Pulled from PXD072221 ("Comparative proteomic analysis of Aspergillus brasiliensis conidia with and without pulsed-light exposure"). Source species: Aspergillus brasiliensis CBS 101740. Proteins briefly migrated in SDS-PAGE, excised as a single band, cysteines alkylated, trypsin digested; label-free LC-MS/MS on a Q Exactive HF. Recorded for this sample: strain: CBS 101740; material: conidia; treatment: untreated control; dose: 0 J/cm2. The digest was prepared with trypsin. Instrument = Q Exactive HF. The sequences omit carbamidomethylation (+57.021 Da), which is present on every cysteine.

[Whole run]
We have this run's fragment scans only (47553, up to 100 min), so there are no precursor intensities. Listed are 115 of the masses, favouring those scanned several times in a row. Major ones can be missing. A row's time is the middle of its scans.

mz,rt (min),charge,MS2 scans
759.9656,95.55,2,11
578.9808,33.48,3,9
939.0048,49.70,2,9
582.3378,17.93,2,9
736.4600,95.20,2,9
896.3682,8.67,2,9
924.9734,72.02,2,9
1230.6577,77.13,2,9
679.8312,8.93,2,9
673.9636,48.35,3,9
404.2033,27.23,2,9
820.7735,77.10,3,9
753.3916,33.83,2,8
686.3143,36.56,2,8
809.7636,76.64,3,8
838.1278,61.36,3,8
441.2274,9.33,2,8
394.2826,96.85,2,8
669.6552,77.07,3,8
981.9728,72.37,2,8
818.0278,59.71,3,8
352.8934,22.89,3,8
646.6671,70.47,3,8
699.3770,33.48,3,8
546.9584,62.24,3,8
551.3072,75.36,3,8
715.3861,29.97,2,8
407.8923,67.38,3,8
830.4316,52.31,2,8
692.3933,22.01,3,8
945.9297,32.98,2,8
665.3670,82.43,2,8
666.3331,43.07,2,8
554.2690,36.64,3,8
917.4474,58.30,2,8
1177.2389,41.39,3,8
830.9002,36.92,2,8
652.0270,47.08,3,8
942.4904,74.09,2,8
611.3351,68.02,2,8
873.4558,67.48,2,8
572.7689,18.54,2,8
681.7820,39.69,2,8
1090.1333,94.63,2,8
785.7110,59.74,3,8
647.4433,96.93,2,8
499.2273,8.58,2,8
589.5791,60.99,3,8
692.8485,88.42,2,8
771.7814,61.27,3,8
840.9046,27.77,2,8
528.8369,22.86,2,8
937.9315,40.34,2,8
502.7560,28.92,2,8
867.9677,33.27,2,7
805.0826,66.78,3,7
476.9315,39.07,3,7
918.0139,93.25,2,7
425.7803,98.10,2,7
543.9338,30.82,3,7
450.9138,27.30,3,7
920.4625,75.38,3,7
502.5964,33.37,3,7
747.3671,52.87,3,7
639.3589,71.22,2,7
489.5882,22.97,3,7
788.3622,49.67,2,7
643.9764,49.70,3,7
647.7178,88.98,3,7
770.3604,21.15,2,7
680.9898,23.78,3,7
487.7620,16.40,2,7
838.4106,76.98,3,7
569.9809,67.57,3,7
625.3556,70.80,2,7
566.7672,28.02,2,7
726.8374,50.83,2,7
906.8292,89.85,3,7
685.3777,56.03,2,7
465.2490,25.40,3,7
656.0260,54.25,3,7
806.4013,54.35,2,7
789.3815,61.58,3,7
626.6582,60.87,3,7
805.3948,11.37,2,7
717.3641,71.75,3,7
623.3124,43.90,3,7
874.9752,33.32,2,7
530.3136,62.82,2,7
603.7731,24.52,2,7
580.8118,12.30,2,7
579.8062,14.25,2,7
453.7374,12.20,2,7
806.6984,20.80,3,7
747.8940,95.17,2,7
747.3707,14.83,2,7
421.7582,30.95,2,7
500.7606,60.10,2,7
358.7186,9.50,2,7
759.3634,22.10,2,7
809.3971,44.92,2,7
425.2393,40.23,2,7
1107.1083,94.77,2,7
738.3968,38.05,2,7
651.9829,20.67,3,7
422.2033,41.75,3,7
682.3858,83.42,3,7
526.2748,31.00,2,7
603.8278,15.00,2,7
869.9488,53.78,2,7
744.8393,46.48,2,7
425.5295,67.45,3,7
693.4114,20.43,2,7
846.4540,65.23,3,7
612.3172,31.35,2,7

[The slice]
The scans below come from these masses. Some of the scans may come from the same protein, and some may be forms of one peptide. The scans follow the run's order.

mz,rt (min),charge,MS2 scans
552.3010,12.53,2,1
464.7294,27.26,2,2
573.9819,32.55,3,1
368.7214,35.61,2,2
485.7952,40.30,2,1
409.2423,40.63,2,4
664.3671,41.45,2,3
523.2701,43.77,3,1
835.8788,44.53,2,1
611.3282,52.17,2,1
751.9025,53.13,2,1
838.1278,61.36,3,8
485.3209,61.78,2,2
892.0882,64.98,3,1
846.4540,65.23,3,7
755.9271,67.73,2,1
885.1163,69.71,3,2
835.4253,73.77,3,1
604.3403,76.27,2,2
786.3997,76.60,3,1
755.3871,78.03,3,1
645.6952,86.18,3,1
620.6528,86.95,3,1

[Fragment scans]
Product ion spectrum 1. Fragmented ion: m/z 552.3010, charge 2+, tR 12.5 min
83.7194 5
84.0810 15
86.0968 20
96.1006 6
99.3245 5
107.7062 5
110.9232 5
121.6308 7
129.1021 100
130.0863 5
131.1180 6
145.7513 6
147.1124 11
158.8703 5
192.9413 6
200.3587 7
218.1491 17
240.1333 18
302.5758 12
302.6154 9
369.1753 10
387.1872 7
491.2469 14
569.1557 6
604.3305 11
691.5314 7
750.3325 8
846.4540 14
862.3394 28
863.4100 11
Peak assignments: y1 +K 147.1124, y2 +A 218.1491, y5 +GTD 491.2469, y6 +L 604.3305, y8 +EL 846.4540, b3 +EKE 387.1872, y1-H2O 129.1021, y1-NH3 130.0863, b2-H2O 240.1333, b3-H2O 369.1753, imm K-NH3 84.0810, imm L/I 86.0968
Potential peptides: {"EKELLGTDAK": "very strong"}

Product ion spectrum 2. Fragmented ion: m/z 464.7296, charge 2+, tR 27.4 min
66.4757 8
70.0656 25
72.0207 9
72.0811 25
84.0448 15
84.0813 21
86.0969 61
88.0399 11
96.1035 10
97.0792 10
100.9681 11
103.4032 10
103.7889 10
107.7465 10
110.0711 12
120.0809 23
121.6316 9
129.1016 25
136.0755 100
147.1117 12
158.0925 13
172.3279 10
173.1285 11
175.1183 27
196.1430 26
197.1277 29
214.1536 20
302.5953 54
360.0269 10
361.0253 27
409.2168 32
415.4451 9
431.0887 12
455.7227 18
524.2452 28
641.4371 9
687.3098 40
Peak assignments: y1 +R 175.1183, y3 +AY 409.2168, y4 +D 524.2452, y5 +Y 687.3098, y1-NH3 158.0925, a2 214.1536, precursor-H2O(2+) 455.7227, imm Q-NH3 84.0448, imm L/I 86.0969, imm D 88.0399, imm Y 136.0755
Potential peptides: {"QLYDAYR": "moderate"}

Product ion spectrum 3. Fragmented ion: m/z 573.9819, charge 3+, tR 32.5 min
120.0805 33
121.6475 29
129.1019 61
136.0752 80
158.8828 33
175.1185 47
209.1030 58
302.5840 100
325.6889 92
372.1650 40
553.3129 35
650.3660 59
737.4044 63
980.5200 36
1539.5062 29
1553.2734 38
Peak assignments: y1 +R 175.1185, y5 553.3129, y6 +P 650.3660, y6(2+) 325.6889, y7 +S 737.4044, y10 +SGV 980.5200, b2 +AH 209.1030, b3 +Y 372.1650, imm Y 136.0752
Potential peptides: {"AHYLLAASGVSPGHALR": "strong"}

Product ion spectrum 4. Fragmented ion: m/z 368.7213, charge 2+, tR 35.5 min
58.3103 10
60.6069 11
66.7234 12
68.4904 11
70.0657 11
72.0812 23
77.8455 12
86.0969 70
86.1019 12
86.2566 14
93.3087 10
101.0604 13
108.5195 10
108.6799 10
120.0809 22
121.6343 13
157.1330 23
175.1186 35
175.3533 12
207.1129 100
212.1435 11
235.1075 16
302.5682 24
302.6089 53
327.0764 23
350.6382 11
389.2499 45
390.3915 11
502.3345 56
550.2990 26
Peak assignments: y4 389.2499, y5 +L 502.3345, b2 +SF 235.1075, a2 207.1129, imm L/I 86.0969, imm F 120.0809
Potential peptides: {"SFLGKGK": "moderate"}

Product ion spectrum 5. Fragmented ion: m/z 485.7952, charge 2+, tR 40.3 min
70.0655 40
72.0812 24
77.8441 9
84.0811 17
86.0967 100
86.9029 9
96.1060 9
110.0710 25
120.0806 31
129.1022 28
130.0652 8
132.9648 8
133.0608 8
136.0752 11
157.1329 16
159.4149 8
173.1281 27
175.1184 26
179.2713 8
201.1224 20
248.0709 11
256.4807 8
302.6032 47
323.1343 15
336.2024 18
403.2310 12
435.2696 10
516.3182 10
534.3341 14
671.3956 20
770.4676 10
Peak assignments: y1 +R 175.1184, y3 +FL 435.2696, y4 +V 534.3341, y5 +H 671.3956, y5(2+) 336.2024, y6 +V 770.4676, b2 +SL 201.1224, a2 173.1281, imm V 72.0812, imm L/I 86.0967, imm H 110.0710, imm F 120.0806
Potential peptides: {"SLVHVFLR": "very strong"}

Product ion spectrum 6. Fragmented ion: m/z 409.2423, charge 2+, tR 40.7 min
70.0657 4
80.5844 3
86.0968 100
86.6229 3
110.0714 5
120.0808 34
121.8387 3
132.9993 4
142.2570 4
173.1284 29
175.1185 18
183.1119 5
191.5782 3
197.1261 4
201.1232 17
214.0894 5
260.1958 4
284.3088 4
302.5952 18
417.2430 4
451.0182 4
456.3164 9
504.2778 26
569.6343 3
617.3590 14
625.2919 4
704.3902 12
Peak assignments: y1 +R 175.1185, y4 +TDL 504.2778, y5 +L 617.3590, y6 +S 704.3902, b2 +LS 201.1232, b2-H2O 183.1119, a2 173.1284, imm L/I 86.0968
Potential peptides: {"LSLTDLR": "strong"}

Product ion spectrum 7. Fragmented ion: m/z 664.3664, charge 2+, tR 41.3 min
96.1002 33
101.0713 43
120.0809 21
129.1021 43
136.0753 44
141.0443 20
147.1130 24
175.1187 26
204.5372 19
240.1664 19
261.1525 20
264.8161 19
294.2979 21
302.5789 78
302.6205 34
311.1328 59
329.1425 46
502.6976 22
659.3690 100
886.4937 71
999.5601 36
Peak assignments: y1 +K 147.1130, y2 +N 261.1525, y6 659.3690, y9 +GGI 886.4937, y10 +L 999.5601, b3 +EAQ 329.1425, y1-H2O 129.1021, b3-H2O 311.1328, imm Q 101.0713
Potential peptides: {"EAQLGGIPTVTNK": "strong"}

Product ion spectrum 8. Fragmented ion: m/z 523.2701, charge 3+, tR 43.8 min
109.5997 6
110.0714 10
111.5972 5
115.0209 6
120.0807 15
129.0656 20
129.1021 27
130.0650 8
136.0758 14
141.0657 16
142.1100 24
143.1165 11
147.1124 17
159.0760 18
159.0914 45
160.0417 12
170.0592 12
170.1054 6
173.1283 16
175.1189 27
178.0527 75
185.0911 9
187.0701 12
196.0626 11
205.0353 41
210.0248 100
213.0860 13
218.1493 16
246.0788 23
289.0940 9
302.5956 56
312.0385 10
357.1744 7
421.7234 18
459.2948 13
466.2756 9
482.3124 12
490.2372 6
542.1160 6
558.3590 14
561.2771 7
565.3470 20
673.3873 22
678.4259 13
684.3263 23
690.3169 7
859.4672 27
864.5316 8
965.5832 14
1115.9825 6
Peak assignments: no ion series assigned
Potential peptides: unknown
Some peaks fit a peptide that may have been co-isolated: QCPDVTSVLVYKR [z=3] - y1 175.1189, b2 289.0940, y3 466.2756, y4 565.3470, y5 678.4259, y7 864.5316, y8 965.5832

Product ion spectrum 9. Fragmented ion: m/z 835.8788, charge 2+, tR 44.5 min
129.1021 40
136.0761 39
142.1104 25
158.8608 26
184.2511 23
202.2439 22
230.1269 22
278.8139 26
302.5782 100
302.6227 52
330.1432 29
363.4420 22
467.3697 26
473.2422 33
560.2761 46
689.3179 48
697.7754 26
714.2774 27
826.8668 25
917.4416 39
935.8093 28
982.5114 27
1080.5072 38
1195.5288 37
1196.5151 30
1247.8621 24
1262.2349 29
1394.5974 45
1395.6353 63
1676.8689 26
Peak assignments: y4 473.2422, y5 +S 560.2761, y6 +E 689.3179, y8 +LD 917.4416, y9 +Y 1080.5072, y10 +D 1195.5288, y12 +AQ 1394.5974, b3-NH3 330.1432, precursor-NH3(2+) 826.8668, imm Y 136.0761
Potential peptides: {"QFAQDYLDESPNSR selected as M+1": "very strong"}

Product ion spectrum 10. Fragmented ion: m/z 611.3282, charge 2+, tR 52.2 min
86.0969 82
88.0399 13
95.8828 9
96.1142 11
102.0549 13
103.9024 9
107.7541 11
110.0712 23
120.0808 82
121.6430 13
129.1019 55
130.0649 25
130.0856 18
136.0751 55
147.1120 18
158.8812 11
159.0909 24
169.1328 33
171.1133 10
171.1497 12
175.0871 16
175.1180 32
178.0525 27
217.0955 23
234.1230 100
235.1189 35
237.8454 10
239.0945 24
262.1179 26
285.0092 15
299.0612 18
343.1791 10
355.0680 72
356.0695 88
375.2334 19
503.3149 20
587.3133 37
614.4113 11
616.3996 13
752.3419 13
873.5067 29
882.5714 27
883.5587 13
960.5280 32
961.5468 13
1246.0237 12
Peak assignments: y1 +K 147.1120, y5 503.3149, y6 +I 616.3996, y9 +GAE 873.5067, y10 +S 960.5280, b2 +NF 262.1179, y1-H2O 129.1019, y1-NH3 130.0856, a2 234.1230, imm L/I 86.0969, imm E 102.0549, imm F 120.0808
Potential peptides: {"NFSGAEISGLVK": "strong"}

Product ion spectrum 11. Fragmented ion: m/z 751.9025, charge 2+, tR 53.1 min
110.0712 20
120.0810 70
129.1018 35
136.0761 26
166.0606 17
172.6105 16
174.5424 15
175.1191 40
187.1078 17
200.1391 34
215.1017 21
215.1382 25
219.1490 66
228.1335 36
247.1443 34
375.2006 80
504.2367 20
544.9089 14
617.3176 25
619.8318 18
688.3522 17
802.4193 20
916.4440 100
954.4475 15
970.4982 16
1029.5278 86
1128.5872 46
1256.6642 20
Peak assignments: y1 +R 175.1191, y4 +EAE 504.2367, y5 +I 617.3176, y6 +A 688.3522, y7 +N 802.4193, y8 +N 916.4440, y9 +I 1029.5278, y11 +QV 1256.6642, b2 +FV 247.1443, b3 +Q 375.2006, b10 1128.5872, y11-H2O(2+) 619.8318, a2 219.1490, int(VQ-CO) 200.1391, int(VQ) 228.1335, imm F 120.0810
Potential peptides: {"FVQVINNAIEAER": "very strong"}

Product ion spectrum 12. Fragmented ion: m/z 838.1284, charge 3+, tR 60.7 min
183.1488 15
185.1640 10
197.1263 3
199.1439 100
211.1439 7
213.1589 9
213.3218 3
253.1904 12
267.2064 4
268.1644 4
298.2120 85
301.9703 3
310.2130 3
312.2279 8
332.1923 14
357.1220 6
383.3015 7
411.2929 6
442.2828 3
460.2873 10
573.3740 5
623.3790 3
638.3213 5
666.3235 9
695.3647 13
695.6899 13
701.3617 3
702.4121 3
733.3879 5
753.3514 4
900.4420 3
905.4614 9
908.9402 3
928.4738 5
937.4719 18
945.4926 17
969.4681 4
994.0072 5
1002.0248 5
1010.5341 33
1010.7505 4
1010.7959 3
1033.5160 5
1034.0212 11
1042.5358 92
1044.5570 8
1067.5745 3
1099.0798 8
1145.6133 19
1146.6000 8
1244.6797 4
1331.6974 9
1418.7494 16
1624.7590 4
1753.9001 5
Peak assignments: no ion series assigned
Potential peptides: no confident match

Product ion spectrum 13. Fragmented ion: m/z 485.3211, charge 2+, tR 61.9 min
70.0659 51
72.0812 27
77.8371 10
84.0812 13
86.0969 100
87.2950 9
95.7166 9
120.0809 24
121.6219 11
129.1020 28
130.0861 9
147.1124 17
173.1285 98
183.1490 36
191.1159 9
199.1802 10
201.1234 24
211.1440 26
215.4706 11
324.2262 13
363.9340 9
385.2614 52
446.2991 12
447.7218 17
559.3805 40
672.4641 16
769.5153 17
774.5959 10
Peak assignments: y1 +K 147.1124, y4 +LSV 446.2991, y5 +I 559.3805, y6 +L 672.4641, y7 +P 769.5153, y7(2+) 385.2614, b2 +SI 201.1234, y1-H2O 129.1020, y1-NH3 130.0861, a2 173.1285, int(IP-CO) 183.1490, int(IP) 211.1440, int(IPL) 324.2262, imm P 70.0659, imm V 72.0812, imm K-NH3 84.0812, imm L/I 86.0969
Potential peptides: {"SIPLILSVK": "very strong"}

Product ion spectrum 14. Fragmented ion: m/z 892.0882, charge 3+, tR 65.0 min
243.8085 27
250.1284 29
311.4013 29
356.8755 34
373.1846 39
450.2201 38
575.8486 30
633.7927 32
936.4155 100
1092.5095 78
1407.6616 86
Peak assignments: y8 936.4155, y10 +GV 1092.5095, y13 +PAF 1407.6616, b11(2+) 633.7927, int(PAFG) 373.1846
Potential peptides: {"SDFHHALEEVTPAFGVSEEELSSR selected as M+1": "weak"}

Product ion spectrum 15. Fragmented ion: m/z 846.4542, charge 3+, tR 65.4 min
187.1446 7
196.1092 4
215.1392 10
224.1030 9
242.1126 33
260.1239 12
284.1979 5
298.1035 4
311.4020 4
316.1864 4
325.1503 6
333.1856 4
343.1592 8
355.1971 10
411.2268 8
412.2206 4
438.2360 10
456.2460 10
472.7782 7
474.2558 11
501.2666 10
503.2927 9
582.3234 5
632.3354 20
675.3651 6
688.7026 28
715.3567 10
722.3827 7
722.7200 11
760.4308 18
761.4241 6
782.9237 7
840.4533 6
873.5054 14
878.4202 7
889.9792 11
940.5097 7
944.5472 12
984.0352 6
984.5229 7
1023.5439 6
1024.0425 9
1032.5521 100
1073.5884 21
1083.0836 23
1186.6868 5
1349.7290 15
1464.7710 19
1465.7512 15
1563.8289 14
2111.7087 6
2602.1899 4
Peak assignments: b3 +LVA 284.1979, b8 944.5472, b8(2+) 472.7782, b9 +E 1073.5884, b10 +L 1186.6868, b18(2+) 1024.0425
Potential peptides: {"LVAYERLVELFSPASPHHSLNR selected as M+2": "weak"}

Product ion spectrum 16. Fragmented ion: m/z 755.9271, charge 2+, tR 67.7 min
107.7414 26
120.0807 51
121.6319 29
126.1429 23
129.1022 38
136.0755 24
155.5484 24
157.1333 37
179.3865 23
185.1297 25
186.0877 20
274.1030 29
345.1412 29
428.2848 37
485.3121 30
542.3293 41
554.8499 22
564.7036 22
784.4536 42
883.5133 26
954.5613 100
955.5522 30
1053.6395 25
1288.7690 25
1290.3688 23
Peak assignments: y4 428.2848, y5 +G 485.3121, y6 +G 542.3293, y8 +EL 784.4536, y9 +V 883.5133, y10 +A 954.5613, y11 +V 1053.6395, b2 +AL 185.1297, y1-H2O 129.1022, a2 157.1333, int(SDA) 274.1030
Potential peptides: {"ALSDAVAVELGGPALK": "very strong"}

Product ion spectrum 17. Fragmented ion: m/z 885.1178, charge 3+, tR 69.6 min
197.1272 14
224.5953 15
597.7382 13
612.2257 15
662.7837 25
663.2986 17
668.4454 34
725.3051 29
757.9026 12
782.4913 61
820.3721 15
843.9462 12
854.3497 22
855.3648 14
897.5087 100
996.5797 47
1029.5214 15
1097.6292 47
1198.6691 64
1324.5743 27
Peak assignments: y6 668.4454, y7 +N 782.4913, y8 +D 897.5087, y9 +V 996.5797, y10 +T 1097.6292, y11 +T 1198.6691, b5 612.2257, b6 +L 725.3051, b7 +E 854.3497, b13-H2O 1324.5743, b13-H2O(2+) 662.7837, b16-H2O(2+) 820.3721, int(PV) 197.1272
Potential peptides: {"TDEHELEGGSSLSLTTVDNPVILAR": "strong"}

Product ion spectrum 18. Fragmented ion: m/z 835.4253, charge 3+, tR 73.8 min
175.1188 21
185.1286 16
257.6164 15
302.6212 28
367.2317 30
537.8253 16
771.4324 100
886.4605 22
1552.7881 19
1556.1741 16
Peak assignments: y1 +R 175.1188, y7 771.4324, y8 +D 886.4605, b2 +AL 185.1286, b4-H2O 367.2317, b16-CH4SO 1552.7881
Potential peptides: {"ALISIVGESPDATNM(+15.99)TDPSALVER selected as M+2": "weak"}

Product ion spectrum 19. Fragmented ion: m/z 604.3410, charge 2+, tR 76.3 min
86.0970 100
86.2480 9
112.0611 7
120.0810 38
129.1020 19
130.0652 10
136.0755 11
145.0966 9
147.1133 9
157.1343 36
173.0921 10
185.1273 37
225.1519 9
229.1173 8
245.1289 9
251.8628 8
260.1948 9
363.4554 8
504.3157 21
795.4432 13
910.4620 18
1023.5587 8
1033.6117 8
Peak assignments: y1 +K 147.1133, y2 +I 260.1948, y4 +PF 504.3157, y7 +SGF 795.4432, y8 +D 910.4620, y9 +I 1023.5587, b2 +IA 185.1273, y1-H2O 129.1020, a2 157.1343, int(ID) 229.1173, int(FP) 245.1289, imm L/I 86.0970, imm F 120.0810
Potential peptides: {"IAIDSGFPFIK": "very strong"}

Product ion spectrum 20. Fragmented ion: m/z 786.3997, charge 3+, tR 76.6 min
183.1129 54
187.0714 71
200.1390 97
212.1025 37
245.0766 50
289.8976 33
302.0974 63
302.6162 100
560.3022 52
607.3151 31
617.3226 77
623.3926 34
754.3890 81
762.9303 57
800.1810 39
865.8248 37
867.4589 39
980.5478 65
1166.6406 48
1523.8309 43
Peak assignments: y6 560.3022, y7 +G 617.3226, y8 +H 754.3890, y9 +L 867.4589, y10 +L 980.5478, y12 +SV 1166.6406, y15 +PLF 1523.8309, a2 200.1390, int(GE) 187.0714, int(ED) 245.0766, int(GED) 302.0974
Potential peptides: {"QVGEDESSPLFSVLLHGPTASGK selected as M+2": "strong"}

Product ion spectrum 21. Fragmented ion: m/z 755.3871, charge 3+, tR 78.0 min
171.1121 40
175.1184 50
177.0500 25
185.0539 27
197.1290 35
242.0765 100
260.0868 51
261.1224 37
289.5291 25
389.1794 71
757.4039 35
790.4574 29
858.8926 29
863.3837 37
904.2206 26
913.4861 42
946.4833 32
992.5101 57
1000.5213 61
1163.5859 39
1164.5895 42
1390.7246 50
Peak assignments: y1 +R 175.1184, y7 757.4039, y9 +GV 913.4861, y10 +S 1000.5213, y11 +Y 1163.5859, y13 +NL 1390.7246, y17(2+) 946.4833, b3 +DSG 260.0868, b2-H2O 185.0539, b3-H2O 242.0765, int(GL) 171.1121, int(PY) 261.1224, int(PYQ) 389.1794, y11 iso1 1164.5895
Potential peptides: {"DSGLPYQINLYSGVAHGFAVR": "strong"}

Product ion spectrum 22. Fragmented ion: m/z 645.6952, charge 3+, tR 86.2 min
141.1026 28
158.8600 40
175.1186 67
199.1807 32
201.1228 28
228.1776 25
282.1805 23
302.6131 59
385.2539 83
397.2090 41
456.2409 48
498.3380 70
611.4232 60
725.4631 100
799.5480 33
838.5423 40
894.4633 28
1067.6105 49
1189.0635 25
Peak assignments: y1 +R 175.1186, y3 +PL 385.2539, y4 +L 498.3380, y5 +I 611.4232, y6 +N 725.4631, y7 +L 838.5423, y9 +ND 1067.6105, int(PAL) 282.1805, int(PALD) 397.2090, int(INDL) 456.2409
Potential peptides: {"WTPALDAINDLNILPLR": "strong"}

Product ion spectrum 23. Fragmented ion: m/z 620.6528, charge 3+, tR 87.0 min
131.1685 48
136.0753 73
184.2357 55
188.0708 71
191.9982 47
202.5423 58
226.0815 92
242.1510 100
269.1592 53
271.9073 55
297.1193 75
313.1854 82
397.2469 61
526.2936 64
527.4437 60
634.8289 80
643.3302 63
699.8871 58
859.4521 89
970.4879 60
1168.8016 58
Peak assignments: y2 +HL 269.1592, y4 +KE 526.2936, y6 +WF 859.4521, y10(2+) 643.3302, y11(2+) +L 699.8871, y7-NH3 970.4879, y10-NH3(2+) 634.8289, b2-H2O 226.0815, b3-H2O 297.1193, int(LQA) 313.1854
Potential peptides: {"ENAFLQAVQWFKEHL": "strong"}

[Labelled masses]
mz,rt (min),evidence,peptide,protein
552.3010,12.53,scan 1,EKELLGTDAK,NADH dehydrogenase [ubiquinone] 1 alpha subcomplex subunit 13 (A0A1L9UKN1)
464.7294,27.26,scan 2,QLYDAYR (uncertain),"Nuclear pore protein (A0A1L9UYV9), if the peptide is right"
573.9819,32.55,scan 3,AHYLLAASGVSPGHALR,Nuclear pore protein (A0A1L9UYV9)
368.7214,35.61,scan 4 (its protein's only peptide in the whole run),SFLGKGK (uncertain),"Major facilitator superfamily (MFS) profile domain-containing protein (A0A1L9U249), if the peptide is right (rests on one peptide)"
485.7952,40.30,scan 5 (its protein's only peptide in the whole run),SLVHVFLR,Actin-related protein 5 (A0A1L9UZQ8) (rests on one peptide)
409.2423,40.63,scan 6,LSLTDLR,Zn(2)-C6 fungal-type domain-containing protein (A0A1L9UR27)
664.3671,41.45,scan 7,EAQLGGIPTVTNK,Nuclear pore protein (A0A1L9UYV9)
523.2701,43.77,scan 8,unassigned,-
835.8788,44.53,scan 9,QFAQDYLDESPNSR selected as M+1,Nuclear pore protein (A0A1L9UYV9)
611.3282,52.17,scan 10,NFSGAEISGLVK,Vesicular-fusion protein SEC18 (A0A1L9UWL6)
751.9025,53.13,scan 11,FVQVINNAIEAER,Vesicular-fusion protein SEC18 (A0A1L9UWL6)
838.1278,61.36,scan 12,unassigned,-
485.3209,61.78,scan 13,SIPLILSVK,Vesicular-fusion protein SEC18 (A0A1L9UWL6)
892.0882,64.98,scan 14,SDFHHALEEVTPAFGVSEEELSSR selected as M+1 (uncertain),"Vesicular-fusion protein SEC18 (A0A1L9UWL6), if the peptide is right"
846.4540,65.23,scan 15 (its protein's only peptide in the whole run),LVAYERLVELFSPASPHHSLNR selected as M+2 (uncertain),"6-phosphogluconate dehydrogenase NADP-binding domain-containing protein (A0A1L9UXP8), if the peptide is right (rests on one peptide)"
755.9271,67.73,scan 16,ALSDAVAVELGGPALK,Nuclear pore protein (A0A1L9UYV9)
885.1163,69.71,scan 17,TDEHELEGGSSLSLTTVDNPVILAR,Nuclear pore protein (A0A1L9UYV9)
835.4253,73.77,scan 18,ALISIVGESPDATNM(+15.99)TDPSALVER selected as M+2 (uncertain),"Nuclear pore protein (A0A1L9UYV9), if the peptide is right"
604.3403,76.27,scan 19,IAIDSGFPFIK,Vesicular-fusion protein SEC18 (A0A1L9UWL6)
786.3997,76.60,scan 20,QVGEDESSPLFSVLLHGPTASGK selected as M+2,Vesicular-fusion protein SEC18 (A0A1L9UWL6)
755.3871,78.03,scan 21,DSGLPYQINLYSGVAHGFAVR,Dienelactone hydrolase domain-containing protein (A0A1L9UXA9)
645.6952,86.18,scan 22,WTPALDAINDLNILPLR,Nuclear pore protein (A0A1L9UYV9)
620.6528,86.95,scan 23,ENAFLQAVQWFKEHL,Dienelactone hydrolase domain-containing protein (A0A1L9UXA9)

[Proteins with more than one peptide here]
- Scans 3, 7, 9, 16, 17 and 22: 6 peptides of Nuclear pore protein (ASPBRDRAFT_35918, A0A1L9UYV9). These scans cover residues 136-152, 387-400, 435-447, 824-839, 847-871 and 913-929 of its 1026 residues. Scans 2 and 18 may belong here too.
- Scans 10, 11, 13, 19 and 20: 5 peptides of Vesicular-fusion protein SEC18 (ASPBRDRAFT_51665, A0A1L9UWL6). These scans cover residues 215-223, 508-519, 598-620, 627-637 and 802-814 of its 817 residues. Scan 14 may belong here too.
- Scans 21 and 23: 2 peptides of Dienelactone hydrolase domain-containing protein (ASPBRDRAFT_26792, A0A1L9UXA9). These scans cover residues 207-227 and 240-254 of its 254 residues.